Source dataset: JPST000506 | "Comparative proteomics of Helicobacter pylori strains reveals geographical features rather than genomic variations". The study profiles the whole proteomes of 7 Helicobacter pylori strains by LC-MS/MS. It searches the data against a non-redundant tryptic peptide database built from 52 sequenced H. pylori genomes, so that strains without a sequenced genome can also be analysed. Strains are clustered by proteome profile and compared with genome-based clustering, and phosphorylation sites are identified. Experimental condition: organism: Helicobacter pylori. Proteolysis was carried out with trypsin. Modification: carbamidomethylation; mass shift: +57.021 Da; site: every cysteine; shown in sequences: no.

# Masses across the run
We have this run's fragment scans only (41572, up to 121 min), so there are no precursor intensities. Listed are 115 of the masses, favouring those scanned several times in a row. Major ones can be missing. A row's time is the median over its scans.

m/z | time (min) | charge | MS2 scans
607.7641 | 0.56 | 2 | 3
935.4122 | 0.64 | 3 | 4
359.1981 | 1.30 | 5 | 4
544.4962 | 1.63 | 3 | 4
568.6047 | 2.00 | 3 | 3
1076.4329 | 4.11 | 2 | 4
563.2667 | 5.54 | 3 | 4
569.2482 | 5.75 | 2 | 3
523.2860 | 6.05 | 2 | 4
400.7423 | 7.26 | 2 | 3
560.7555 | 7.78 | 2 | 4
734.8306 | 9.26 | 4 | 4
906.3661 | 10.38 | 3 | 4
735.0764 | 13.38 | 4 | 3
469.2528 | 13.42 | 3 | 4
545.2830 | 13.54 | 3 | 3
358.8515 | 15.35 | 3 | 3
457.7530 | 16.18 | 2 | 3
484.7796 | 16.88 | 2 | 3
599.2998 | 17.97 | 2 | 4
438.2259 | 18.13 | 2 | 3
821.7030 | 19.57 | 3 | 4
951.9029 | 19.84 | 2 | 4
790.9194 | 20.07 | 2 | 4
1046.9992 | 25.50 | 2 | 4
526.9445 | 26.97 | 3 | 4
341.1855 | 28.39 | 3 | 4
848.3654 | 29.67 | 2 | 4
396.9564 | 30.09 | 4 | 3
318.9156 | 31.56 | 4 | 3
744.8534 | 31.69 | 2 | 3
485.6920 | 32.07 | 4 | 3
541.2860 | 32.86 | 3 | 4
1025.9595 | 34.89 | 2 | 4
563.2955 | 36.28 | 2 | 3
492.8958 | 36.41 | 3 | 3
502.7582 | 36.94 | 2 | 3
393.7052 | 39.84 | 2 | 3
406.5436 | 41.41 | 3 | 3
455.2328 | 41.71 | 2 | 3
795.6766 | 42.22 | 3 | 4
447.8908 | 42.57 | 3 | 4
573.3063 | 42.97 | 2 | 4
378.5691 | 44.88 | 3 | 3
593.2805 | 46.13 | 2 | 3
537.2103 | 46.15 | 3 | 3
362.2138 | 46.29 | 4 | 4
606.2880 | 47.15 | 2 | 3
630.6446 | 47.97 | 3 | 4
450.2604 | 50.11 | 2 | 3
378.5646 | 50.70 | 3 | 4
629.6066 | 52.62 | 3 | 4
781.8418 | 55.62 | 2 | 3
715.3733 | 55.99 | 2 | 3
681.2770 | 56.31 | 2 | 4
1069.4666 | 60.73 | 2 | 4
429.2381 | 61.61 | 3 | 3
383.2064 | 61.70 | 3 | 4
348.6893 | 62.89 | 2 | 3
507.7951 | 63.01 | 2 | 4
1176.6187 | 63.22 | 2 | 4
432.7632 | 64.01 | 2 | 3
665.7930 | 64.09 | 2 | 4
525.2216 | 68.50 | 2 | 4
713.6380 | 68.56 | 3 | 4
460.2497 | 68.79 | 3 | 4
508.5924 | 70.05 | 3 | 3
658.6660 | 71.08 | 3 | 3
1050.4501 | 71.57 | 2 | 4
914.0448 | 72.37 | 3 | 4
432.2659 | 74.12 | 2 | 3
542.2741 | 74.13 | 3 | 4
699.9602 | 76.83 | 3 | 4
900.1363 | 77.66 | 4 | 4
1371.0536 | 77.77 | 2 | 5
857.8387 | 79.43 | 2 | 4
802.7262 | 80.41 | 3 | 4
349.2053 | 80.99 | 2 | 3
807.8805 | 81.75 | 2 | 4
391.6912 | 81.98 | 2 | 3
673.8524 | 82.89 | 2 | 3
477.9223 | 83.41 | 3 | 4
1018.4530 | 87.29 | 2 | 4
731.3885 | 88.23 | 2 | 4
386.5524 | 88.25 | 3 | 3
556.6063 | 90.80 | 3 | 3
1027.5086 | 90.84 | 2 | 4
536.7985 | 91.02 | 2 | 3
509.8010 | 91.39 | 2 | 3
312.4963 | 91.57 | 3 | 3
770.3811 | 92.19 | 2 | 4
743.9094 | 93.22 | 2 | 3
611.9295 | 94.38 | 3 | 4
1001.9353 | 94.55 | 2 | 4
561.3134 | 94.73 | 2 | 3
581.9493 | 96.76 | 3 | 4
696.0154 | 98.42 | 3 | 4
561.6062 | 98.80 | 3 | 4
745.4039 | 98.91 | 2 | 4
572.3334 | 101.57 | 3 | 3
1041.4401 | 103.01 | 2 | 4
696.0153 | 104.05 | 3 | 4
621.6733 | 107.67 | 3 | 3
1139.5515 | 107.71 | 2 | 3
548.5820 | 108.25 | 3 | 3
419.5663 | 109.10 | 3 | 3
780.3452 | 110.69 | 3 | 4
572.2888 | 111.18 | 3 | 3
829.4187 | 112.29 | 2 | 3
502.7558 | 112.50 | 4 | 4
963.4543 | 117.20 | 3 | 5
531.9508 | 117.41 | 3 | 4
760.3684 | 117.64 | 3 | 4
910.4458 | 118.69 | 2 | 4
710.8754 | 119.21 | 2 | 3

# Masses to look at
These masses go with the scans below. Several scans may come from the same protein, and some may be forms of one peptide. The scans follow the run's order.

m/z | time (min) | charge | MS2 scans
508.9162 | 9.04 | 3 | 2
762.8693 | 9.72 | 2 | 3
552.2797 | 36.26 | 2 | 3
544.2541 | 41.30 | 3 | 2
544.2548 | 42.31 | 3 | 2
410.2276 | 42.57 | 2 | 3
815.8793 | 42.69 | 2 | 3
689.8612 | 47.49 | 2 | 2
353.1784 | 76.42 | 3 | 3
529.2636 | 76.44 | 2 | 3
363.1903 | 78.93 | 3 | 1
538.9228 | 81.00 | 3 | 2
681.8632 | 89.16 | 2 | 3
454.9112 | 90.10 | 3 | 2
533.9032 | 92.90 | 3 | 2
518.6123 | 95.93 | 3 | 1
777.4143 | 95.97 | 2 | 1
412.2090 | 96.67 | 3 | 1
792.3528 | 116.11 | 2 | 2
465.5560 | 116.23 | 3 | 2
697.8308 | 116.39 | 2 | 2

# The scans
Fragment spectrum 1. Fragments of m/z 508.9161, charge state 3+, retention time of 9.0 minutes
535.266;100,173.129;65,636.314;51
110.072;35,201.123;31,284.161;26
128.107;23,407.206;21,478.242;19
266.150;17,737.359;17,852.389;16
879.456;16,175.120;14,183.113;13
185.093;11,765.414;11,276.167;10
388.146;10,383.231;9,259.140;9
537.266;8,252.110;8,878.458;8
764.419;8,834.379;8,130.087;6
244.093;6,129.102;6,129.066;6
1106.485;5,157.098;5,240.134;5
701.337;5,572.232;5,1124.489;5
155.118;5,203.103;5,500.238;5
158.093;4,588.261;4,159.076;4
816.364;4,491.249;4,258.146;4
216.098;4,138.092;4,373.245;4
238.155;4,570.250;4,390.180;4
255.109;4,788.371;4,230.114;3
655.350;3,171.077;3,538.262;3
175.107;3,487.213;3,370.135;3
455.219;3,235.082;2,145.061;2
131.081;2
Leading candidate: VTTVGSQDTTGAMTR (99%)
Peak identities:
535.266;100 y5+,173.129;65 a2+,636.314;51 y6+
110.072;35 ?,201.123;31 b2+,284.161;26 b3-H2O+
128.107;23 ?,407.206;21 y3+,478.242;19 y4+
266.150;17 ?,737.359;17 y7+,852.389;16 y8+
879.456;16 ?,175.120;14 y1+,183.113;13 b2-H2O+
185.093;11 internal TT-H2O,765.414;11 ?,276.167;10 y2+
388.146;10 internal GSQD,383.231;9 b4-H2O+,259.140;9 y2-NH3+
537.266;8 ?,252.110;8 ?,878.458;8 ?
764.419;8 ?,834.379;8 y8-H2O+,130.087;6 ?
244.093;6 internal QD,129.102;6 internal VG-CO,129.066;6 internal GA
1106.485;5 y11-H2O+,157.098;5 internal VG,240.134;5 internal TVG-H2O
701.337;5 ?,572.232;5 ?,1124.489;5 y11+
155.118;5 ?,203.103;5 internal TT,500.238;5 ?
158.093;4 y1-NH3+,588.261;4 ?,159.076;4 internal TG
816.364;4 ?,491.249;4 ?,258.146;4 internal TVG
216.098;4 internal SQ,138.092;4 ?,373.245;4 ?
238.155;4 ?,570.250;4 ?,390.180;4 y3-NH3+
255.109;4 ?,788.371;4 b8+,230.114;3 internal TGA
655.350;3 b7-H2O+,171.077;3 ?,538.262;3 ?
175.107;3 internal TT-CO,487.213;3 ?,370.135;3 ?
455.219;3 ?,235.082;2 ?,145.061;2 internal GS
131.081;2 internal TG-CO

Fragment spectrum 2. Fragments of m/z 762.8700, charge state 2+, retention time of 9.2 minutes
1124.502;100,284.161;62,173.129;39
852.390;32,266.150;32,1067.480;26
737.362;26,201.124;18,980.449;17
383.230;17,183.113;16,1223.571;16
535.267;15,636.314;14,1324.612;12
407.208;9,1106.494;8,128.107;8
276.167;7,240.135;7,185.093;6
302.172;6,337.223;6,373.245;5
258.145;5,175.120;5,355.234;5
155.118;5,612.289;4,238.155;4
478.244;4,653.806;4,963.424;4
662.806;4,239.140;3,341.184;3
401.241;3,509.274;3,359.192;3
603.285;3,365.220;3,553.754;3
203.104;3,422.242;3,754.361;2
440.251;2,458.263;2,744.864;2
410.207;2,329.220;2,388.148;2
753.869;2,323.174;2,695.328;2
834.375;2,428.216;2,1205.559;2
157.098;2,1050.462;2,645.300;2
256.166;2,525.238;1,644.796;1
Same neutral mass as scan 1, in a different charge state and at about the same time. Shared peaks include that scan's y2+, y3+, y4+, y5+, y6+, y7+, y8+ and y11+.
Leading candidate: VTTVGSQDTTGAMTR (99%)
Peak identities:
1124.502;100 y11+,284.161;62 b3-H2O+,173.129;39 a2+
852.390;32 y8+,266.150;32 ?,1067.480;26 y10+
737.362;26 y7+,201.124;18 b2+,980.449;17 y9+
383.230;17 b4-H2O+,183.113;16 b2-H2O+,1223.571;16 y12+
535.267;15 y5+,636.314;14 y6+,1324.612;12 y13+
407.208;9 y3+,1106.494;8 y11-H2O+,128.107;8 ?
276.167;7 y2+,240.135;7 internal TVG-H2O,185.093;6 internal TT-H2O
302.172;6 b3+,337.223;6 ?,373.245;5 a4+
258.145;5 internal TVG,175.120;5 y1+,355.234;5 ?
155.118;5 ?,612.289;4 y12++,238.155;4 ?
478.244;4 y4+,653.806;4 y13-H2O++,963.424;4 y9-NH3+
662.806;4 ?,239.140;3 ?,341.184;3 ?
401.241;3 b4+,509.274;3 ?,359.192;3 internal TTVG
603.285;3 y12-H2O++,365.220;3 ?,553.754;3 y11-H2O++
203.104;3 internal TT,422.242;3 ?,754.361;2 p-NH3++
440.251;2 b5-H2O+,458.263;2 b5+,744.864;2 ?
410.207;2 ?,329.220;2 ?,388.148;2 internal GSQD
753.869;2 p-H2O++,323.174;2 ?,695.328;2 ?
834.375;2 y8-H2O+,428.216;2 ?,1205.559;2 y12-H2O+
157.098;2 internal VG,1050.462;2 y10-NH3+,645.300;2 ?
256.166;2 ?,525.238;1 y10-H2O++,644.796;1 ?

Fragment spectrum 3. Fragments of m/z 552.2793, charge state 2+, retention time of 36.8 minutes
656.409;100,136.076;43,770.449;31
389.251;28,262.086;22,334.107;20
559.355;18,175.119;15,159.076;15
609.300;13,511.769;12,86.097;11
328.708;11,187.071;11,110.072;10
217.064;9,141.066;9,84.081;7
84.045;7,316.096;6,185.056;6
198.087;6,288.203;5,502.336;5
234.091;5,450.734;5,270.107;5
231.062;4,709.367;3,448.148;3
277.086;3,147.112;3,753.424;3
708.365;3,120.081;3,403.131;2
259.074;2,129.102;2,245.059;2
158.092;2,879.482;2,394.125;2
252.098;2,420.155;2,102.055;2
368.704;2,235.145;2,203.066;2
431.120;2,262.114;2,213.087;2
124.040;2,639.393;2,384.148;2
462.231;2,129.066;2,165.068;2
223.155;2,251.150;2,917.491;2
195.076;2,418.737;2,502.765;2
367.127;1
Leading candidate: GEM[Oxidation]NPGITLR (99%)
Peak identities:
656.409;100 y6+,136.076;43 ?,770.449;31 y7+
389.251;28 y3+,262.086;22 internal M[Oxidation]N,334.107;20 b3+
559.355;18 y5+,175.119;15 y1+,159.076;15 a2+
609.300;13 ?,511.769;12 ?,86.097;11 imm(L/I)
328.708;11 y6++,187.071;11 b2+,110.072;10 ?
217.064;9 ?,141.066;9 ?,84.081;7 ?
84.045;7 imm(E-H2O),316.096;6 b3-H2O+,185.056;6 ?
198.087;6 ?,288.203;5 y2+,502.336;5 y4+
234.091;5 internal M[Oxidation]N-CO,450.734;5 y8-NH3++,270.107;5 b3-CH4SO+
231.062;4 ?,709.367;3 ?,448.148;3 b4+
277.086;3 internal EM[Oxidation],147.112;3 ?,753.424;3 y7-NH3+
708.365;3 ?,120.081;3 ?,403.131;2 ?
259.074;2 internal EM[Oxidation]-H2O,129.102;2 ?,245.059;2 ?
158.092;2 y1-NH3+,879.482;2 ?,394.125;2 ?
252.098;2 ?,420.155;2 a4+,102.055;2 imm(E)
368.704;2 ?,235.145;2 ?,203.066;2 ?
431.120;2 b4-NH3+,262.114;2 ?,213.087;2 ?
124.040;2 ?,639.393;2 ?,384.148;2 b4-CH4SO+
462.231;2 ?,129.066;2 ?,165.068;2 ?
223.155;2 ?,251.150;2 ?,917.491;2 y8+
195.076;2 ?,418.737;2 ?,502.765;2 ?
367.127;1 ?

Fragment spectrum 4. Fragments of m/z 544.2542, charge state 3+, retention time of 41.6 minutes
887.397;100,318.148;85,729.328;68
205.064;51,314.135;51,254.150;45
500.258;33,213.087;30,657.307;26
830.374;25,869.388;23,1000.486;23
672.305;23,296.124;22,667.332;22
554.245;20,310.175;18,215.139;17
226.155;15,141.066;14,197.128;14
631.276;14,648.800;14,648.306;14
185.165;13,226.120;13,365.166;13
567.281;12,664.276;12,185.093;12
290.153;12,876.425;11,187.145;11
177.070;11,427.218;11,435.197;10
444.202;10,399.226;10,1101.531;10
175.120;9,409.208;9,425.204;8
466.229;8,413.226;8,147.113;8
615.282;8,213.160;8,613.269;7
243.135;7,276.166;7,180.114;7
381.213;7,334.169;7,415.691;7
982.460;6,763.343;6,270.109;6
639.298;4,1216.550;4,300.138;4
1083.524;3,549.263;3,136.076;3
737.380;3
Leading candidate: M[Oxidation]GLPDTLGTGGDSHTR (99%)
Peak identities:
887.397;100 y9+,318.148;85 b3+,729.328;68 y7+
205.064;51 b2+,314.135;51 internal PDT,254.150;45 b3-CH4SO+
500.258;33 y4+,213.087;30 internal PD,657.307;26 y13++
830.374;25 y8+,869.388;23 y9-H2O+,1000.486;23 y10+
672.305;23 y6+,296.124;22 internal PDT-H2O,667.332;22 ?
554.245;20 ?,310.175;18 ?,215.139;17 internal TL
226.155;15 ?,141.066;14 b2-CH4SO+,197.128;14 internal TL-H2O
631.276;14 b6+,648.800;14 y13-NH3++,648.306;14 y13-H2O++
185.165;13 ?,226.120;13 ?,365.166;13 y7++
567.281;12 b6-CH4SO+,664.276;12 ?,185.093;12 internal PD-CO
290.153;12 a3+,876.425;11 ?,187.145;11 internal TL-CO
177.070;11 a2+,427.218;11 internal LPDT,435.197;10 y9-H2O++
444.202;10 y9++,399.226;10 ?,1101.531;10 y11+
175.120;9 y1+,409.208;9 ?,425.204;8 ?
466.229;8 b5-CH4SO+,413.226;8 y3+,147.113;8 ?
615.282;8 y5+,213.160;8 ?,613.269;7 b6-H2O+
243.135;7 ?,276.166;7 y2+,180.114;7 ?
381.213;7 ?,334.169;7 ?,415.691;7 y8++
982.460;6 ?,763.343;6 ?,270.109;6 ?
639.298;4 ?,1216.550;4 y12+,300.138;4 b3-H2O+
1083.524;3 y11-H2O+,549.263;3 ?,136.076;3 ?
737.380;3 b8-CH4SO+

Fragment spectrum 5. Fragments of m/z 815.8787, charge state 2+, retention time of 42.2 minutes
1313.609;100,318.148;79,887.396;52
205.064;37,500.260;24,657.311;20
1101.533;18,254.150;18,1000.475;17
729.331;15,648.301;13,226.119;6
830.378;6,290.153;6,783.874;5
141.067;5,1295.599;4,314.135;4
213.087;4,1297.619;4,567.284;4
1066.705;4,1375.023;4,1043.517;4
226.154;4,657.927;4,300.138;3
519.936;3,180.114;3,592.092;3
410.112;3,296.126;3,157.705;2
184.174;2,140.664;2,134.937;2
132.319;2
Same neutral mass as scan 4, in a different charge state. Shared peaks include that scan's b3+, y4+, y7+, y8+, y9+, y10+, y11+ and y13++.
Leading candidate: M[Oxidation]GLPDTLGTGGDSHTR (99%)
Peak identities:
1313.609;100 y13+,318.148;79 b3+,887.396;52 y9+
205.064;37 b2+,500.260;24 y4+,657.311;20 y13++
1101.533;18 y11+,254.150;18 b3-CH4SO+,1000.475;17 y10+
729.331;15 y7+,648.301;13 y13-H2O++,226.119;6 ?
830.378;6 y8+,290.153;6 a3+,783.874;5 ?
141.067;5 b2-CH4SO+,1295.599;4 y13-H2O+,314.135;4 internal PDT
213.087;4 internal PD,1297.619;4 ?,567.284;4 ?
1066.705;4 ?,1375.023;4 ?,1043.517;4 ?
226.154;4 ?,657.927;4 ?,300.138;3 b3-H2O+
519.936;3 ?,180.114;3 ?,592.092;3 ?
410.112;3 ?,296.126;3 internal PDT-H2O,157.705;2 ?
184.174;2 ?,140.664;2 ?,134.937;2 ?
132.319;2 ?

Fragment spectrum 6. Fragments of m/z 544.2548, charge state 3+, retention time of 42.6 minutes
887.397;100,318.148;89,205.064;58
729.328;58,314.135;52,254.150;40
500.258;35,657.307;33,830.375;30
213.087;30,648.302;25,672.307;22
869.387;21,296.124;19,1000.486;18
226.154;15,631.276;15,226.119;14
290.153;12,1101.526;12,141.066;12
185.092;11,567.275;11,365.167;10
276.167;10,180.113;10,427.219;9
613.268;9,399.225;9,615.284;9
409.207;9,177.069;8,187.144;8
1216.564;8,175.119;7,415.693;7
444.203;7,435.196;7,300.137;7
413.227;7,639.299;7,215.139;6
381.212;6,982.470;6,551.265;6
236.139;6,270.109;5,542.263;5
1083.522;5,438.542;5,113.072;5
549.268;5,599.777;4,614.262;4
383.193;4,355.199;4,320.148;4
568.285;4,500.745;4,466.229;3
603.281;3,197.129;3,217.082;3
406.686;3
Same neutral mass as scan 5, at another charge and at about the same time. The peaks in common include that scan's b3+, y4+, y7+, y8+, y9+, y10+, y11+ and y13++.
Leading candidate: M[Oxidation]GLPDTLGTGGDSHTR (99%)
Peak identities:
887.397;100 y9+,318.148;89 b3+,205.064;58 b2+
729.328;58 y7+,314.135;52 internal PDT,254.150;40 b3-CH4SO+
500.258;35 y4+,657.307;33 y13++,830.375;30 y8+
213.087;30 internal PD,648.302;25 y13-H2O++,672.307;22 y6+
869.387;21 y9-H2O+,296.124;19 internal PDT-H2O,1000.486;18 y10+
226.154;15 ?,631.276;15 b6+,226.119;14 ?
290.153;12 a3+,1101.526;12 y11+,141.066;12 b2-CH4SO+
185.092;11 internal PD-CO,567.275;11 b6-CH4SO+,365.167;10 y7++
276.167;10 y2+,180.113;10 ?,427.219;9 internal LPDT
613.268;9 b6-H2O+,399.225;9 ?,615.284;9 y5+
409.207;9 ?,177.069;8 a2+,187.144;8 internal TL-CO
1216.564;8 y12+,175.119;7 y1+,415.693;7 y8++
444.203;7 y9++,435.196;7 y9-H2O++,300.137;7 b3-H2O+
413.227;7 y3+,639.299;7 ?,215.139;6 internal TL
381.212;6 ?,982.470;6 y10-H2O+,551.265;6 y11++
236.139;6 ?,270.109;5 ?,542.263;5 y11-H2O++
1083.522;5 y11-H2O+,438.542;5 y13+++,113.072;5 ?
549.268;5 ?,599.777;4 y12-H2O++,614.262;4 ?
383.193;4 internal GLPD,355.199;4 ?,320.148;4 ?
568.285;4 ?,500.745;4 y10++,466.229;3 b5-CH4SO+
603.281;3 a6+,197.129;3 internal TL-H2O,217.082;3 internal DT
406.686;3 y8-H2O++

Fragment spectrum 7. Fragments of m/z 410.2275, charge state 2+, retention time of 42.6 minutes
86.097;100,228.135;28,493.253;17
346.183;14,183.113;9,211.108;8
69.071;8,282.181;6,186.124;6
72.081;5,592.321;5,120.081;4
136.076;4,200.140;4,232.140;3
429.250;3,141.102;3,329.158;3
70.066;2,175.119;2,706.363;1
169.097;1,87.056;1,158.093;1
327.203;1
Leading candidate: INVFNGR (99%)
Peak identities:
86.097;100 imm(L/I),228.135;28 b2+,493.253;17 y4+
346.183;14 y3+,183.113;9 ?,211.108;8 b2-NH3+
69.071;8 ?,282.181;6 ?,186.124;6 ?
72.081;5 imm(V),592.321;5 y5+,120.081;4 imm(F)
136.076;4 ?,200.140;4 a2+,232.140;3 y2+
429.250;3 ?,141.102;3 ?,329.158;3 y3-NH3+
70.066;2 ?,175.119;2 y1+,706.363;1 y6+
169.097;1 ?,87.056;1 imm(N),158.093;1 y1-NH3+
327.203;1 b3+

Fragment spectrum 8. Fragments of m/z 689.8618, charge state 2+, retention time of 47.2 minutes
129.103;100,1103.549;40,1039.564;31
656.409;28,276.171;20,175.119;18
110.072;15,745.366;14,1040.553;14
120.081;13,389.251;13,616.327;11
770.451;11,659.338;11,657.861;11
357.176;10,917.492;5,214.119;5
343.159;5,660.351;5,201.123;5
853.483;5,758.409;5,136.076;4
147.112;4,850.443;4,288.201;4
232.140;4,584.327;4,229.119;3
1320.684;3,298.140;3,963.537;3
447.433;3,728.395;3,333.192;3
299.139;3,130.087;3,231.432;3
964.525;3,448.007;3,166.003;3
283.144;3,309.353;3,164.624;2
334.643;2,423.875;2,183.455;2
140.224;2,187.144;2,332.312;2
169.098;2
Against scan 3, the neutral mass is about 275.16 Da heavier. The peaks in common include scan 3's y1+, y2+, y3+, y6+, y7+ and y8+.
Leading candidate: FKGEM[Oxidation]NPGITLR (99%)
Peak identities:
129.103;100 ?,1103.549;40 y10+,1039.564;31 ?
656.409;28 y6+,276.171;20 b2+,175.119;18 y1+
110.072;15 ?,745.366;14 ?,1040.553;14 ?
120.081;13 imm(F),389.251;13 y3+,616.327;11 y11++
770.451;11 y7+,659.338;11 ?,657.861;11 p-CH4SO++
357.176;10 ?,917.492;5 y8+,214.119;5 ?
343.159;5 ?,660.351;5 ?,201.123;5 ?
853.483;5 ?,758.409;5 ?,136.076;4 ?
147.112;4 ?,850.443;4 ?,288.201;4 y2+
232.140;4 ?,584.327;4 y11-CH4SO++,229.119;3 ?
1320.684;3 ?,298.140;3 ?,963.537;3 ?
447.433;3 ?,728.395;3 ?,333.192;3 b3+
299.139;3 ?,130.087;3 ?,231.432;3 ?
964.525;3 ?,448.007;3 ?,166.003;3 ?
283.144;3 ?,309.353;3 ?,164.624;2 ?
334.643;2 ?,423.875;2 ?,183.455;2 ?
140.224;2 ?,187.144;2 ?,332.312;2 ?
169.098;2 ?

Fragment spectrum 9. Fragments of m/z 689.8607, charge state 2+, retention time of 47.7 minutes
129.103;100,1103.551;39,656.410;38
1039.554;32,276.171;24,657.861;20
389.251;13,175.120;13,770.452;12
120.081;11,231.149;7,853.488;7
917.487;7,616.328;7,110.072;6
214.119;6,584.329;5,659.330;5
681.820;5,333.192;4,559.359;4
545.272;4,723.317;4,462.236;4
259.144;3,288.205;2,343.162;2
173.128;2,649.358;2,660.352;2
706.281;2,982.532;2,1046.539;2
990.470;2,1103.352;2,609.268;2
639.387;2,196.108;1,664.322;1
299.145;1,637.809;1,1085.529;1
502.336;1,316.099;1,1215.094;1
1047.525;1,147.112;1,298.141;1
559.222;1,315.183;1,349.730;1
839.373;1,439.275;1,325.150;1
Same precursor as scan 8. Shared peaks include scan 8's y1+, y2+, y3+, y6+, y7+, y8+, y10+ and y11++.
Leading candidate: FKGEM[Oxidation]NPGITLR (99%)
Peak identities:
129.103;100 ?,1103.551;39 y10+,656.410;38 y6+
1039.554;32 y10-CH4SO+,276.171;24 b2+,657.861;20 p-CH4SO++
389.251;13 y3+,175.120;13 y1+,770.452;12 y7+
120.081;11 imm(F),231.149;7 ?,853.488;7 y8-CH4SO+
917.487;7 y8+,616.328;7 y11++,110.072;6 ?
214.119;6 ?,584.329;5 y11-CH4SO++,659.330;5 ?
681.820;5 ?,333.192;4 b3+,559.359;4 y5+
545.272;4 b5-CH4SO+,723.317;4 b6+,462.236;4 b4+
259.144;3 b2-NH3+,288.205;2 y2+,343.162;2 ?
173.128;2 ?,649.358;2 ?,660.352;2 ?
706.281;2 b6-NH3+,982.532;2 y9-CH4SO+,1046.539;2 y9+
990.470;2 b9+,1103.352;2 ?,609.268;2 b5+
639.387;2 y6-NH3+,196.108;1 ?,664.322;1 ?
299.145;1 ?,637.809;1 ?,1085.529;1 ?
502.336;1 y4+,316.099;1 ?,1215.094;1 ?
1047.525;1 ?,147.112;1 ?,298.141;1 ?
559.222;1 ?,315.183;1 b3-H2O+,349.730;1 ?
839.373;1 ?,439.275;1 ?,325.150;1 ?

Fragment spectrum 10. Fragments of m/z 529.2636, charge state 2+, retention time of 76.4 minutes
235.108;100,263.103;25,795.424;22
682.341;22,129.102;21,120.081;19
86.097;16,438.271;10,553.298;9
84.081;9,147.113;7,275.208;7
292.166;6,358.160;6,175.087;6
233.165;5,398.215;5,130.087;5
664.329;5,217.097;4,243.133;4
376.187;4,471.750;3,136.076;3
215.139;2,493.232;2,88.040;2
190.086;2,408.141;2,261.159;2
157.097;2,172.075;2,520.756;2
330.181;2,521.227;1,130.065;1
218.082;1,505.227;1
Leading candidate: DFLEDYKK (99%)
Peak identities:
235.108;100 a2+,263.103;25 b2+,795.424;22 y6+
682.341;22 y5+,129.102;21 y1-H2O+,120.081;19 imm(F)
86.097;16 imm(L/I),438.271;10 y3+,553.298;9 y4+
84.081;9 imm(K-NH3),147.113;7 y1+,275.208;7 y2+
292.166;6 internal YK,358.160;6 internal LED,175.087;6 ?
233.165;5 internal FL-CO,398.215;5 y6++,130.087;5 y1-NH3+
664.329;5 y5-H2O+,217.097;4 ?,243.133;4 internal LE
376.187;4 b3+,471.750;3 y7++,136.076;3 imm(Y)
215.139;2 internal LE-CO,493.232;2 ?,88.040;2 a1+
190.086;2 ?,408.141;2 internal EDY,261.159;2 internal FL
157.097;2 ?,172.075;2 ?,520.756;2 ?
330.181;2 ?,521.227;1 internal LEDY,130.065;1 ?
218.082;1 ?,505.227;1 b4+

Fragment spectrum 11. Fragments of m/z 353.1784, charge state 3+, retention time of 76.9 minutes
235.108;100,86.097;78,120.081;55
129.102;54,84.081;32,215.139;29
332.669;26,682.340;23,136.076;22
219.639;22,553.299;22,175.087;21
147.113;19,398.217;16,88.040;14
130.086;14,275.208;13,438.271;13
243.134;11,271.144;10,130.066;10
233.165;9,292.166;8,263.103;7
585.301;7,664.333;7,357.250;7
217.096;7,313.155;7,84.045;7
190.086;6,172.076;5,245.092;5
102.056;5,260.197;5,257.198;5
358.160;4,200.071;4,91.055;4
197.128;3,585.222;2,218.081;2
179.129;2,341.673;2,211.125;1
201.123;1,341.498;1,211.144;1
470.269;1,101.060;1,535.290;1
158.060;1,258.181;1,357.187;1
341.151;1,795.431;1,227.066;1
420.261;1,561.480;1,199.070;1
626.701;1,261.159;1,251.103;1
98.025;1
The same neutral mass as scan 10, in a different charge state and at about the same time. Recurring here: scan 10's b2+, y1+, y2+, y3+, y4+, y5+, y6+ and y6++.
Leading candidate: DFLEDYKK (99%)
Peak identities:
235.108;100 a2+,86.097;78 imm(L/I),120.081;55 imm(F)
129.102;54 y1-H2O+,84.081;32 imm(K-NH3),215.139;29 internal LE-CO
332.669;26 y5-H2O++,682.340;23 y5+,136.076;22 imm(Y)
219.639;22 y3++,553.299;22 y4+,175.087;21 ?
147.113;19 y1+,398.217;16 y6++,88.040;14 a1+
130.086;14 y1-NH3+,275.208;13 y2+,438.271;13 y3+
243.134;11 internal LE,271.144;10 ?,130.066;10 ?
233.165;9 internal FL-CO,292.166;8 internal YK,263.103;7 b2+
585.301;7 ?,664.333;7 y5-H2O+,357.250;7 ?
217.096;7 ?,313.155;7 ?,84.045;7 imm(E-H2O)
190.086;6 ?,172.076;5 ?,245.092;5 b2-H2O+
102.056;5 imm(E),260.197;5 ?,257.198;5 y2-H2O+
358.160;4 internal LED,200.071;4 ?,91.055;4 ?
197.128;3 ?,585.222;2 ?,218.081;2 ?
179.129;2 ?,341.673;2 y5++,211.125;1 y3-NH3++
201.123;1 ?,341.498;1 ?,211.144;1 ?
470.269;1 ?,101.060;1 ?,535.290;1 y4-H2O+
158.060;1 ?,258.181;1 y2-NH3+,357.187;1 ?
341.151;1 ?,795.431;1 y6+,227.066;1 ?
420.261;1 y3-H2O+,561.480;1 ?,199.070;1 ?
626.701;1 ?,261.159;1 internal FL,251.103;1 ?
98.025;1 ?

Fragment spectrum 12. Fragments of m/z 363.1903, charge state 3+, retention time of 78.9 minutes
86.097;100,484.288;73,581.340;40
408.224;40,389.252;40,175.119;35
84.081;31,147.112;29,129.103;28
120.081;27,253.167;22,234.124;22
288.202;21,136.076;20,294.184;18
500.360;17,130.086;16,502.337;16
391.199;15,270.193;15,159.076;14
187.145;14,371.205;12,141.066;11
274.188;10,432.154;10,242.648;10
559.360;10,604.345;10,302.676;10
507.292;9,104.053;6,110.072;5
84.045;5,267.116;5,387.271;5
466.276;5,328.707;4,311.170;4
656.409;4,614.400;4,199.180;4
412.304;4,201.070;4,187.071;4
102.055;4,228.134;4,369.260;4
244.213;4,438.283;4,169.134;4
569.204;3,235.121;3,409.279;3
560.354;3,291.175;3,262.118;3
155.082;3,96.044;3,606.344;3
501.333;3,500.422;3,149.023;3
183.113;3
Against scan 3, the neutral mass is about 15.99 Da lighter. Recurring here: that scan's b2+, y1+, y2+, y3+, y4+, y5+, y6+ and y6++. Shifted by that mass: scan 3's b4+ to 432.15.
Leading candidate: GEMNPGITLR (99%)
Peak identities:
86.097;100 imm(L/I),484.288;73 ?,581.340;40 ?
408.224;40 ?,389.252;40 y3+,175.119;35 y1+
84.081;31 ?,147.112;29 ?,129.103;28 ?
120.081;27 ?,253.167;22 ?,234.124;22 ?
288.202;21 y2+,136.076;20 ?,294.184;18 ?
500.360;17 ?,130.086;16 ?,502.337;16 y4+
391.199;15 ?,270.193;15 ?,159.076;14 a2+
187.145;14 ?,371.205;12 ?,141.066;11 ?
274.188;10 ?,432.154;10 b4+,242.648;10 ?
559.360;10 y5+,604.345;10 ?,302.676;10 ?
507.292;9 ?,104.053;6 imm(M),110.072;5 ?
84.045;5 imm(E-H2O),267.116;5 ?,387.271;5 ?
466.276;5 ?,328.707;4 y6++,311.170;4 ?
656.409;4 y6+,614.400;4 ?,199.180;4 ?
412.304;4 ?,201.070;4 ?,187.071;4 b2+
102.055;4 imm(E),228.134;4 ?,369.260;4 ?
244.213;4 ?,438.283;4 ?,169.134;4 ?
569.204;3 b6-NH3+,235.121;3 ?,409.279;3 ?
560.354;3 ?,291.175;3 ?,262.118;3 ?
155.082;3 ?,96.044;3 ?,606.344;3 ?
501.333;3 ?,500.422;3 ?,149.023;3 ?
183.113;3 ?
Looks chimeric with: LRVDPVNFK, 3+, precursor 363.21. Ions: y1+ 147.11, b2+ 270.19, b3+ 369.26, y3+ 408.22, b4+ 484.29, y4+ 507.29, b5+ 581.34, y5+ 604.35

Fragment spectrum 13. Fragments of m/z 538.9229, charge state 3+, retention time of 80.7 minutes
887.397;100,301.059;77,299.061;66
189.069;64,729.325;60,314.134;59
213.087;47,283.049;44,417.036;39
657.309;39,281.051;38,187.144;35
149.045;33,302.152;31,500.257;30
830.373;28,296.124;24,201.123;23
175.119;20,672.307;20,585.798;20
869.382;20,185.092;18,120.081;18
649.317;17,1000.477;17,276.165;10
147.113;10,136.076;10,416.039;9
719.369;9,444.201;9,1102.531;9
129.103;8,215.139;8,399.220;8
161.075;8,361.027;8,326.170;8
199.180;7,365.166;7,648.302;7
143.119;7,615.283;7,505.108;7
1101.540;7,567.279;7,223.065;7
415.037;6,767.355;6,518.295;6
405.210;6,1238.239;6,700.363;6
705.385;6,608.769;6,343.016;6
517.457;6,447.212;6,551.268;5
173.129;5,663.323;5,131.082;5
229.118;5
Relative to scan 4, the neutral mass is about 15.99 Da lighter. Recurring here: scan 4's y6+, y7+, y7++, y8+, y9+, y9++, y11+ and y13++. Moved by the same mass: that scan's b2+ to 189.07, b3+ to 302.15, b6+ to 615.28.
Leading candidate: MGLPDTLGTGGDSHTR (99%)
Peak identities:
887.397;100 y9+,301.059;77 ?,299.061;66 ?
189.069;64 b2+,729.325;60 y7+,314.134;59 internal PDT
213.087;47 ?,283.049;44 ?,417.036;39 ?
657.309;39 y13++,281.051;38 ?,187.144;35 ?
149.045;33 ?,302.152;31 b3+,500.257;30 y4+
830.373;28 y8+,296.124;24 internal PDT-H2O,201.123;23 ?
175.119;20 y1+,672.307;20 y6+,585.798;20 ?
869.382;20 y9-H2O+,185.092;18 ?,120.081;18 ?
649.317;17 ?,1000.477;17 b11+,276.165;10 y2+
147.113;10 ?,136.076;10 ?,416.039;9 ?
719.369;9 ?,444.201;9 y9++,1102.531;9 ?
129.103;8 ?,215.139;8 ?,399.220;8 ?
161.075;8 a2+,361.027;8 ?,326.170;8 internal LPD
199.180;7 ?,365.166;7 y7++,648.302;7 y13-H2O++
143.119;7 ?,615.283;7 b6+,505.108;7 ?
1101.540;7 y11+,567.279;7 ?,223.065;7 ?
415.037;6 ?,767.355;6 ?,518.295;6 ?
405.210;6 ?,1238.239;6 ?,700.363;6 ?
705.385;6 ?,608.769;6 ?,343.016;6 ?
517.457;6 ?,447.212;6 ?,551.268;5 y11++
173.129;5 ?,663.323;5 ?,131.082;5 ?
229.118;5 ?

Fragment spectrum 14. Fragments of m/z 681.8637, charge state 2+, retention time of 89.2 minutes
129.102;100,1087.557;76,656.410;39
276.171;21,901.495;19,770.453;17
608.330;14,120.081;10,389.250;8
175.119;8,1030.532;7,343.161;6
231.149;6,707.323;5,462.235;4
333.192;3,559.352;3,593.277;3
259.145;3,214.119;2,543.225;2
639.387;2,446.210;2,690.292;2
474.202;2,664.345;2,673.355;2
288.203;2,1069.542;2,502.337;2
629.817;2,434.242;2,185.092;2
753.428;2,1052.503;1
Relative to scan 9, this peptide measures about 15.99 Da lighter. The peaks in common include scan 9's b4+, y1+, y2+, y3+, y4+, y5+, y6+ and y7+. Moved by the same mass: that scan's b5+ to 593.28, b6+ to 707.32, y8+ to 901.50, y9+ to 1030.53, y10+ to 1087.56.
Leading candidate: FKGEMNPGITLR (99%)
Peak identities:
129.102;100 ?,1087.557;76 y10+,656.410;39 y6+
276.171;21 b2+,901.495;19 y8+,770.453;17 y7+
608.330;14 y11++,120.081;10 imm(F),389.250;8 y3+
175.119;8 y1+,1030.532;7 y9+,343.161;6 ?
231.149;6 ?,707.323;5 b6+,462.235;4 b4+
333.192;3 b3+,559.352;3 y5+,593.277;3 b5+
259.145;3 b2-NH3+,214.119;2 ?,543.225;2 ?
639.387;2 y6-NH3+,446.210;2 internal KGEM,690.292;2 b6-NH3+
474.202;2 ?,664.345;2 ?,673.355;2 p-NH3++
288.203;2 y2+,1069.542;2 y10-H2O+,502.337;2 y4+
629.817;2 ?,434.242;2 a4+,185.092;2 ?
753.428;2 y7-NH3+,1052.503;1 ?

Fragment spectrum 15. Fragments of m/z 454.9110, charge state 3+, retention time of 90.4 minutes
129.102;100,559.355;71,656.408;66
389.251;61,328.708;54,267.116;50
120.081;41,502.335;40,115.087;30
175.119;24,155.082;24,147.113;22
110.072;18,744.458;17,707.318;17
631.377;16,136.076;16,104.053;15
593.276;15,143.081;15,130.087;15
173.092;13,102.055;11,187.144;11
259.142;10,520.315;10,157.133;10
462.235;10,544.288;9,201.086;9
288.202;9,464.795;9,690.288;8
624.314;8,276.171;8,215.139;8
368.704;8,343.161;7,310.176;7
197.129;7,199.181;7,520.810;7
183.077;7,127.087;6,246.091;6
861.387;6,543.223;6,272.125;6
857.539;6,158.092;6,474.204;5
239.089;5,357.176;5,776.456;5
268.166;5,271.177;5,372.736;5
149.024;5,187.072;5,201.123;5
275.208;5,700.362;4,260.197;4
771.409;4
Same neutral mass as scan 14, in a different charge state. Recurring here: scan 14's b5+, b6+, y1+, y2+, y3+, y4+, y5+ and y6+.
Leading candidate: FKGEMNPGITLR (98%)
Peak identities:
129.102;100 ?,559.355;71 y5+,656.408;66 y6+
389.251;61 y3+,328.708;54 y6++,267.116;50 ?
120.081;41 imm(F),502.335;40 y4+,115.087;30 ?
175.119;24 y1+,155.082;24 internal PG,147.113;22 ?
110.072;18 ?,744.458;17 ?,707.318;17 b6+
631.377;16 ?,136.076;16 ?,104.053;15 imm(M)
593.276;15 b5+,143.081;15 ?,130.087;15 ?
173.092;13 ?,102.055;11 imm(E),187.144;11 internal IT-CO
259.142;10 b2-NH3+,520.315;10 ?,157.133;10 ?
462.235;10 b4+,544.288;9 ?,201.086;9 ?
288.202;9 y2+,464.795;9 ?,690.288;8 b6-NH3+
624.314;8 ?,276.171;8 b2+,215.139;8 internal IT
368.704;8 ?,343.161;7 ?,310.176;7 ?
197.129;7 internal IT-H2O,199.181;7 ?,520.810;7 ?
183.077;7 ?,127.087;6 internal PG-CO,246.091;6 internal MN
861.387;6 b8+,543.223;6 ?,272.125;6 ?
857.539;6 ?,158.092;6 y1-NH3+,474.204;5 ?
239.089;5 ?,357.176;5 ?,776.456;5 ?
268.166;5 internal PGI,271.177;5 y2-NH3+,372.736;5 ?
149.024;5 ?,187.072;5 internal GE,201.123;5 ?
275.208;5 ?,700.362;4 ?,260.197;4 ?
771.409;4 ?

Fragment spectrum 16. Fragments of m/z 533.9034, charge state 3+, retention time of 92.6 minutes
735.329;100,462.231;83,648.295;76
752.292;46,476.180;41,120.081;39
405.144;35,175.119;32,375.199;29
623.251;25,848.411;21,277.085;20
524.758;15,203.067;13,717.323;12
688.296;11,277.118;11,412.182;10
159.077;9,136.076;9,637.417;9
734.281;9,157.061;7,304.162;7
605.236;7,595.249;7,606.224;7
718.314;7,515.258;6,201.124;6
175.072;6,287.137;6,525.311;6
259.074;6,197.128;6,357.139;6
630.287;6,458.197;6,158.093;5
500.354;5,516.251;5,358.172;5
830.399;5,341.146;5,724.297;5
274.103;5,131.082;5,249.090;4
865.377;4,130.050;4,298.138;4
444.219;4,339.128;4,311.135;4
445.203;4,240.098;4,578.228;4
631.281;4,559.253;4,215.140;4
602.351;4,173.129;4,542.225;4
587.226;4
Leading candidate: M[Oxidation]EQAFELSDASAER (99%)
Peak identities:
735.329;100 y7+,462.231;83 y4+,648.295;76 y6+
752.292;46 b6+,476.180;41 b4+,120.081;39 imm(F)
405.144;35 b3+,175.119;32 y1+,375.199;29 y3+
623.251;25 b5+,848.411;21 y8+,277.085;20 b2+
524.758;15 ?,203.067;13 internal SD,717.323;12 y7-H2O+
688.296;11 b6-CH4SO+,277.118;11 internal FE,412.182;10 b4-CH4SO+
159.077;9 internal AS,136.076;9 ?,637.417;9 ?
734.281;9 b6-H2O+,157.061;7 ?,304.162;7 y2+
605.236;7 b5-H2O+,595.249;7 ?,606.224;7 b5-NH3+
718.314;7 ?,515.258;6 y5-H2O+,201.124;6 internal LS
175.072;6 internal SD-CO,287.137;6 y2-NH3+,525.311;6 ?
259.074;6 b2-H2O+,197.128;6 ?,357.139;6 ?
630.287;6 y6-H2O+,458.197;6 ?,158.093;5 y1-NH3+
500.354;5 ?,516.251;5 ?,358.172;5 y3-NH3+
830.399;5 y8-H2O+,341.146;5 b3-CH4SO+,724.297;5 a6+
274.103;5 internal SDA,131.082;5 internal AS-CO,249.090;4 a2+
865.377;4 b7+,130.050;4 ?,298.138;4 ?
444.219;4 y4-H2O+,339.128;4 ?,311.135;4 ?
445.203;4 y4-NH3+,240.098;4 ?,578.228;4 ?
631.281;4 ?,559.253;4 b5-CH4SO+,215.140;4 ?
602.351;4 ?,173.129;4 internal LS-CO,542.225;4 ?
587.226;4 ?

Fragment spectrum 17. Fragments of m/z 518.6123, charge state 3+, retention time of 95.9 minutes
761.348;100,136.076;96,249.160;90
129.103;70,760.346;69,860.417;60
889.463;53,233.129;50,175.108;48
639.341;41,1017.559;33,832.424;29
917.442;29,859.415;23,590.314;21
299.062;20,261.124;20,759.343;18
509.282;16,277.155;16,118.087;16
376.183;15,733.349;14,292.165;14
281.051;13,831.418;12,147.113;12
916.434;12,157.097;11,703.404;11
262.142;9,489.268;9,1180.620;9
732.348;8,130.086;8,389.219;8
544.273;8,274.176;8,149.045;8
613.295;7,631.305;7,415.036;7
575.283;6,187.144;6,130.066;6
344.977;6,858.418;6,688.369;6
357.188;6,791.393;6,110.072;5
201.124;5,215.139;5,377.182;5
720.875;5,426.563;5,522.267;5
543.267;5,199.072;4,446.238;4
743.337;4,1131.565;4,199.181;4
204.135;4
Leading candidate: IYPYKGEITLNDK (99%)
Peak identities:
761.348;100 ?,136.076;96 imm(Y),249.160;90 a2+
129.103;70 y1-H2O+,760.346;69 ?,860.417;60 ?
889.463;53 y8+,233.129;50 ?,175.108;48 ?
639.341;41 y11++,1017.559;33 y9+,832.424;29 ?
917.442;29 ?,859.415;23 ?,590.314;21 y5+
299.062;20 ?,261.124;20 ?,759.343;18 ?
509.282;16 y9++,277.155;16 b2+,118.087;16 ?
376.183;15 y3+,733.349;14 ?,292.165;14 ?
281.051;13 ?,831.418;12 ?,147.113;12 y1+
916.434;12 ?,157.097;11 ?,703.404;11 y6+
262.142;9 y2+,489.268;9 y4+,1180.620;9 y10+
732.348;8 ?,130.086;8 y1-NH3+,389.219;8 internal PYK
544.273;8 ?,274.176;8 ?,149.045;8 ?
613.295;7 ?,631.305;7 ?,415.036;7 ?
575.283;6 internal PYKGE,187.144;6 ?,130.066;6 ?
344.977;6 ?,858.418;6 ?,688.369;6 internal PYKGEI
357.188;6 ?,791.393;6 ?,110.072;5 ?
201.124;5 ?,215.139;5 ?,377.182;5 ?
720.875;5 y12++,426.563;5 y11+++,522.267;5 ?
543.267;5 ?,199.072;4 ?,446.238;4 internal PYKG
743.337;4 ?,1131.565;4 ?,199.181;4 ?
204.135;4 ?

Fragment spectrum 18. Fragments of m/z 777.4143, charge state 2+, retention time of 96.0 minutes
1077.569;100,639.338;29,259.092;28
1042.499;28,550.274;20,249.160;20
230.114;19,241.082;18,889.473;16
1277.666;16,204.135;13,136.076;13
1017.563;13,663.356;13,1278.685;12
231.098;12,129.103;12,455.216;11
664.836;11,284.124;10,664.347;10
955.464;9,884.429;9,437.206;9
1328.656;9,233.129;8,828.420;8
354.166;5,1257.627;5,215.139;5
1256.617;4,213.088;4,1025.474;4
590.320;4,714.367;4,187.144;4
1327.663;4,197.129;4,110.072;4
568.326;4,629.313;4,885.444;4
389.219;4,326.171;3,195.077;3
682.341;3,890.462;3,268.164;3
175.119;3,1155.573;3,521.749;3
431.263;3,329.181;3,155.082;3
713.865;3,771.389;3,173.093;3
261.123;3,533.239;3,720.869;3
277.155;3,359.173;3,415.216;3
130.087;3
The same neutral mass as scan 17, at another charge and at about the same time. The peaks in common include scan 17's b2+, y5+, y8+, y9+, y11++ and y12++.
Leading candidate: IYPYKGEITLNDK (90%)
Peak identities:
1077.569;100 ?,639.338;29 y11++,259.092;28 ?
1042.499;28 ?,550.274;20 ?,249.160;20 a2+
230.114;19 ?,241.082;18 ?,889.473;16 y8+
1277.666;16 y11+,204.135;13 ?,136.076;13 imm(Y)
1017.563;13 y9+,663.356;13 ?,1278.685;12 ?
231.098;12 ?,129.103;12 y1-H2O+,455.216;11 ?
664.836;11 ?,284.124;10 ?,664.347;10 ?
955.464;9 ?,884.429;9 ?,437.206;9 ?
1328.656;9 ?,233.129;8 ?,828.420;8 ?
354.166;5 ?,1257.627;5 ?,215.139;5 ?
1256.617;4 ?,213.088;4 ?,1025.474;4 ?
590.320;4 y5+,714.367;4 ?,187.144;4 ?
1327.663;4 ?,197.129;4 ?,110.072;4 ?
568.326;4 ?,629.313;4 ?,885.444;4 ?
389.219;4 ?,326.171;3 ?,195.077;3 ?
682.341;3 ?,890.462;3 ?,268.164;3 ?
175.119;3 ?,1155.573;3 ?,521.749;3 ?
431.263;3 ?,329.181;3 ?,155.082;3 ?
713.865;3 ?,771.389;3 ?,173.093;3 ?
261.123;3 ?,533.239;3 ?,720.869;3 y12++
277.155;3 b2+,359.173;3 ?,415.216;3 ?
130.087;3 y1-NH3+

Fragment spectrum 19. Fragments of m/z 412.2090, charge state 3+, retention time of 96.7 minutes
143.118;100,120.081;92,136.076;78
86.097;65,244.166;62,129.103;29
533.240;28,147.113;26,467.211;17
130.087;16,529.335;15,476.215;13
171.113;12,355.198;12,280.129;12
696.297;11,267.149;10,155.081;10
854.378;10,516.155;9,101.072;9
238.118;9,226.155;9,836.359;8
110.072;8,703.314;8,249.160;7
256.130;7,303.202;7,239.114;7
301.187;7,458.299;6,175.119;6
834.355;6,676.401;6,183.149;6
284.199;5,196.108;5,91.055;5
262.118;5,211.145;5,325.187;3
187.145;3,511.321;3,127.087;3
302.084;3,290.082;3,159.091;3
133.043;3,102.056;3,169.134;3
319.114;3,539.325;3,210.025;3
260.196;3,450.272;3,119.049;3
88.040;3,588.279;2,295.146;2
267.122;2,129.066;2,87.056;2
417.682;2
Leading candidate: GILPGTYCEPK (99%)
Peak identities:
143.118;100 a2+,120.081;92 ?,136.076;78 imm(Y)
86.097;65 imm(L/I),244.166;62 y2+,129.103;29 y1-H2O+
533.240;28 y4+,147.113;26 y1+,467.211;17 y8-H2O++
130.087;16 y1-NH3+,529.335;15 ?,476.215;13 y8++
171.113;12 b2+,355.198;12 y3-H2O+,280.129;12 ?
696.297;11 y5+,267.149;10 ?,155.081;10 internal PG
854.378;10 y7+,516.155;9 ?,101.072;9 ?
238.118;9 internal PGT-H2O,226.155;9 y2-H2O+,836.359;8 y7-H2O+
110.072;8 ?,703.314;8 ?,249.160;7 ?
256.130;7 internal PGT,303.202;7 ?,239.114;7 ?
301.187;7 ?,458.299;6 ?,175.119;6 ?
834.355;6 ?,676.401;6 ?,183.149;6 internal LP-CO
284.199;5 b3+,196.108;5 ?,91.055;5 ?
262.118;5 ?,211.145;5 internal LP,325.187;3 ?
187.145;3 ?,511.321;3 a6+,127.087;3 internal PG-CO
302.084;3 ?,290.082;3 internal CE,159.091;3 ?
133.043;3 imm(C(cam)),102.056;3 imm(E),169.134;3 ?
319.114;3 ?,539.325;3 b6+,210.025;3 ?
260.196;3 ?,450.272;3 ?,119.049;3 ?
88.040;3 ?,588.279;2 ?,295.146;2 ?
267.122;2 y4++,129.066;2 ?,87.056;2 ?
417.682;2 ?

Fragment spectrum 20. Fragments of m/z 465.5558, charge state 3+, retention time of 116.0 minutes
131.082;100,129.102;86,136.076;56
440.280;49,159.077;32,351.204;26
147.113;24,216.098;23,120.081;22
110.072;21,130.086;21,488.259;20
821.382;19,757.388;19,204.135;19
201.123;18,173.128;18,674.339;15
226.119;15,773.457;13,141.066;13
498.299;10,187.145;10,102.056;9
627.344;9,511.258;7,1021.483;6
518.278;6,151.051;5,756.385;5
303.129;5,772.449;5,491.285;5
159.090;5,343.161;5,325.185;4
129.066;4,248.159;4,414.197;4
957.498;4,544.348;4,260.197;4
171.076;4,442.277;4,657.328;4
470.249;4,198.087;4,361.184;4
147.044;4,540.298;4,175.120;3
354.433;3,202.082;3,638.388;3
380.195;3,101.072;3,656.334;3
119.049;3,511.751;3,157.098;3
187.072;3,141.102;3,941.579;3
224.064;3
Leading candidate: SATNSIM[Oxidation]WHFGK (99%)
Peak identities:
131.082;100 a2+,129.102;86 y1-H2O+,136.076;56 ?
440.280;49 ?,159.077;32 b2+,351.204;26 y3+
147.113;24 y1+,216.098;23 internal TN,120.081;22 imm(F)
110.072;21 imm(H),130.086;21 y1-NH3+,488.259;20 y4+
821.382;19 y6+,757.388;19 ?,204.135;19 y2+
201.123;18 internal SI,173.128;18 internal SI-CO,674.339;15 y5+
226.119;15 ?,773.457;13 ?,141.066;13 b2-H2O+
498.299;10 ?,187.145;10 ?,102.056;9 ?
627.344;9 ?,511.258;7 y8++,1021.483;6 y8+
518.278;6 ?,151.051;5 ?,756.385;5 ?
303.129;5 internal TNS,772.449;5 ?,491.285;5 ?
159.090;5 imm(W),343.161;5 ?,325.185;4 ?
129.066;4 ?,248.159;4 ?,414.197;4 ?
957.498;4 y8-CH4SO+,544.348;4 ?,260.197;4 ?
171.076;4 ?,442.277;4 ?,657.328;4 ?
470.249;4 y4-H2O+,198.087;4 internal TN-H2O,361.184;4 ?
147.044;4 ?,540.298;4 ?,175.120;3 ?
354.433;3 ?,202.082;3 internal NS,638.388;3 ?
380.195;3 ?,101.072;3 ?,656.334;3 ?
119.049;3 ?,511.751;3 ?,157.098;3 ?
187.072;3 ?,141.102;3 ?,941.579;3 ?
224.064;3 ?

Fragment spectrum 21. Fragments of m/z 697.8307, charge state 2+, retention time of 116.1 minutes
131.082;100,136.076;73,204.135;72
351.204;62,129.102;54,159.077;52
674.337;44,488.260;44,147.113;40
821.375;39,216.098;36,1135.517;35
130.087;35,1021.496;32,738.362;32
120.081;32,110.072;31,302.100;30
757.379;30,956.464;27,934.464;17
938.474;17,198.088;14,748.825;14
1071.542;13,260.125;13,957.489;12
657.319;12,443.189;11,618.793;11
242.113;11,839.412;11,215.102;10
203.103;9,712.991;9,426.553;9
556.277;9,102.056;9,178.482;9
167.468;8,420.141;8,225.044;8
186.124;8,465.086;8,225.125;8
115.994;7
Same neutral mass as scan 20, in a different charge state and at about the same time. The peaks in common include scan 20's b2+, y1+, y2+, y3+, y4+, y5+, y6+ and y8+.
Leading candidate: SATNSIM[Oxidation]WHFGK (99%)
Peak identities:
131.082;100 a2+,136.076;73 ?,204.135;72 y2+
351.204;62 y3+,129.102;54 y1-H2O+,159.077;52 b2+
674.337;44 y5+,488.260;44 y4+,147.113;40 y1+
821.375;39 y6+,216.098;36 internal TN,1135.517;35 ?
130.087;35 y1-NH3+,1021.496;32 y8+,738.362;32 ?
120.081;32 imm(F),110.072;31 imm(H),302.100;30 ?
757.379;30 y6-CH4SO+,956.464;27 ?,934.464;17 y7+
938.474;17 ?,198.088;14 internal TN-H2O,748.825;14 ?
1071.542;13 y9-CH4SO+,260.125;13 b3+,957.489;12 ?
657.319;12 y5-NH3+,443.189;11 b5-H2O+,618.793;11 y10++
242.113;11 b3-H2O+,839.412;11 ?,215.102;10 ?
203.103;9 ?,712.991;9 ?,426.553;9 ?
556.277;9 b6-H2O+,102.056;9 ?,178.482;9 ?
167.468;8 ?,420.141;8 ?,225.044;8 ?
186.124;8 y2-H2O+,465.086;8 ?,225.125;8 ?
115.994;7 ?

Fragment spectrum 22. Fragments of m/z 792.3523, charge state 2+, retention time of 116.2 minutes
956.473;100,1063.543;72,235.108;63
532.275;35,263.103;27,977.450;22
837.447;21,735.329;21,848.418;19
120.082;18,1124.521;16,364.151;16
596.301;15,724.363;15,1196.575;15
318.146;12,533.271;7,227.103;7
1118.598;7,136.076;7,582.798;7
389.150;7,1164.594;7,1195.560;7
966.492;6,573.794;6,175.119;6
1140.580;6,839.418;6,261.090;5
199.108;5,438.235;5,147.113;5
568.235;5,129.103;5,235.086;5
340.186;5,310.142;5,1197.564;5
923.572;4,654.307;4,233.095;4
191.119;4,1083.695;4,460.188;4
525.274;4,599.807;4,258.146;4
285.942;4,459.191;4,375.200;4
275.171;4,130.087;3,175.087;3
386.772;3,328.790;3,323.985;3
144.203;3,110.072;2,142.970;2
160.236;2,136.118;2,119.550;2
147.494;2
Compared with scan 16, the neutral mass is about 16.00 Da lighter. The peaks in common include scan 16's y1+, y3+, y7+ and y8+. Shifted by that mass: that scan's b2+ to 261.09, b3+ to 389.15, b4+ to 460.19.
Leading candidate: MEQAFELSDASAER (99%)
Peak identities:
956.473;100 ?,1063.543;72 ?,235.108;63 ?
532.275;35 ?,263.103;27 ?,977.450;22 y9+
837.447;21 ?,735.329;21 y7+,848.418;19 y8+
120.082;18 imm(F),1124.521;16 y10+,364.151;16 ?
596.301;15 ?,724.363;15 ?,1196.575;15 ?
318.146;12 ?,533.271;7 y5+,227.103;7 ?
1118.598;7 ?,136.076;7 ?,582.798;7 ?
389.150;7 b3+,1164.594;7 ?,1195.560;7 y11+
966.492;6 ?,573.794;6 ?,175.119;6 y1+
1140.580;6 ?,839.418;6 ?,261.090;5 b2+
199.108;5 ?,438.235;5 ?,147.113;5 ?
568.235;5 ?,129.103;5 ?,235.086;5 ?
340.186;5 ?,310.142;5 ?,1197.564;5 ?
923.572;4 ?,654.307;4 ?,233.095;4 a2+
191.119;4 ?,1083.695;4 ?,460.188;4 b4+
525.274;4 ?,599.807;4 ?,258.146;4 ?
285.942;4 ?,459.191;4 ?,375.200;4 y3+
275.171;4 ?,130.087;3 ?,175.087;3 ?
386.772;3 ?,328.790;3 ?,323.985;3 ?
144.203;3 ?,110.072;2 ?,142.970;2 ?
160.236;2 ?,136.118;2 ?,119.550;2 ?
147.494;2 ?

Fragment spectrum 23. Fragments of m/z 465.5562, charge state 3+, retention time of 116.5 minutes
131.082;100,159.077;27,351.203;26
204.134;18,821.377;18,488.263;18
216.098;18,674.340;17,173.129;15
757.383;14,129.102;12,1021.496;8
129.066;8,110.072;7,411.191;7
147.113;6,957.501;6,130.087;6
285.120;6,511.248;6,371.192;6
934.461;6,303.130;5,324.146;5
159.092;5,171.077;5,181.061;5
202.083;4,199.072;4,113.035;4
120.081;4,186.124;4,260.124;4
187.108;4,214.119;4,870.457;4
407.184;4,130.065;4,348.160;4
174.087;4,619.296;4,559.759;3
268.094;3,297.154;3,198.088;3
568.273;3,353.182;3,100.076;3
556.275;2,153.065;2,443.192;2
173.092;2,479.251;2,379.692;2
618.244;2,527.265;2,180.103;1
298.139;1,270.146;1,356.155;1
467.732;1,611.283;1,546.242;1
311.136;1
Same neutral mass as scan 21, in a different charge state and at about the same time. Recurring here: scan 21's y1+, y2+, y3+, y4+, y5+, y6+, y7+ and y8+.
Leading candidate: SATNSIM[Oxidation]WHFGK (99%)
Peak identities:
131.082;100 a2+,159.077;27 b2+,351.203;26 y3+
204.134;18 y2+,821.377;18 y6+,488.263;18 y4+
216.098;18 internal TN,674.340;17 y5+,173.129;15 ?
757.383;14 y6-CH4SO+,129.102;12 y1-H2O+,1021.496;8 y8+
129.066;8 ?,110.072;7 imm(H),411.191;7 y6++
147.113;6 y1+,957.501;6 y8-CH4SO+,130.087;6 y1-NH3+
285.120;6 internal TNS-H2O,511.248;6 y8++,371.192;6 ?
934.461;6 y7+,303.130;5 internal TNS,324.146;5 internal WH
159.092;5 imm(W),171.077;5 ?,181.061;5 ?
202.083;4 internal NS,199.072;4 ?,113.035;4 ?
120.081;4 imm(F),186.124;4 y2-H2O+,260.124;4 b3+
187.108;4 y2-NH3+,214.119;4 ?,870.457;4 y7-CH4SO+
407.184;4 ?,130.065;4 ?,348.160;4 internal SIM[Oxidation]
174.087;4 internal NS-CO,619.296;4 ?,559.759;3 y9-NH3++
268.094;3 ?,297.154;3 ?,198.088;3 internal TN-H2O
568.273;3 y9++,353.182;3 ?,100.076;3 ?
556.275;2 b6-H2O+,153.065;2 ?,443.192;2 b5-H2O+
173.092;2 internal AT,479.251;2 y8-CH4SO++,379.692;2 ?
618.244;2 ?,527.265;2 ?,180.103;1 ?
298.139;1 ?,270.146;1 ?,356.155;1 b4-H2O+
467.732;1 y7++,611.283;1 ?,546.242;1 ?
311.136;1 ?

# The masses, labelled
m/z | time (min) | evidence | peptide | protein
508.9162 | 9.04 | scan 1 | VTTVGSQDTTGAMTR | acnB
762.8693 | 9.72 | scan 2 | VTTVGSQDTTGAMTR | acnB
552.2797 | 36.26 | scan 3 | GEM[Oxidation]NPGITLR | acnB
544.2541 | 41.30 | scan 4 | M[Oxidation]GLPDTLGTGGDSHTR | acnB
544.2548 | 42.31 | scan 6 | M[Oxidation]GLPDTLGTGGDSHTR | acnB
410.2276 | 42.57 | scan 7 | INVFNGR | acnB
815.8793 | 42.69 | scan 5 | M[Oxidation]GLPDTLGTGGDSHTR | acnB
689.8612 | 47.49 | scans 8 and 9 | FKGEM[Oxidation]NPGITLR | acnB
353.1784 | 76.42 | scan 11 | DFLEDYKK | acnB
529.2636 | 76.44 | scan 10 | DFLEDYKK | acnB
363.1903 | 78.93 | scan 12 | GEMNPGITLR | acnB
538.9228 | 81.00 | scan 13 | MGLPDTLGTGGDSHTR | acnB
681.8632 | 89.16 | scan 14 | FKGEMNPGITLR | acnB
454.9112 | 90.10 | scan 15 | FKGEMNPGITLR | acnB
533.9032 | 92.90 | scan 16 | M[Oxidation]EQAFELSDASAER | acnB
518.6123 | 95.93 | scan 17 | IYPYKGEITLNDK | acnB
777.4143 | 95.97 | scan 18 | IYPYKGEITLNDK | acnB
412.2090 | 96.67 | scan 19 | GILPGTYCEPK | acnB
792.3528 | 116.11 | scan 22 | MEQAFELSDASAER | acnB
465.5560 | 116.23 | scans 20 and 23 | SATNSIM[Oxidation]WHFGK | acnB
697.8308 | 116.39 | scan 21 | SATNSIM[Oxidation]WHFGK | acnB

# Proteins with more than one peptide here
- Scans 1, 2, 3, 4, 5, 6, 7, 8, 9, 10, 11, 12, 13, 14, 15, 16, 17, 18, 19, 20, 21, 22 and 23: 10 peptides of Aconitate hydratase B (acnB, P56418). These scans cover residues 3-10, 241-252, 302-314, 388-413, 477-492, 527-538, 562-568 and 580-593 of its 852 residues.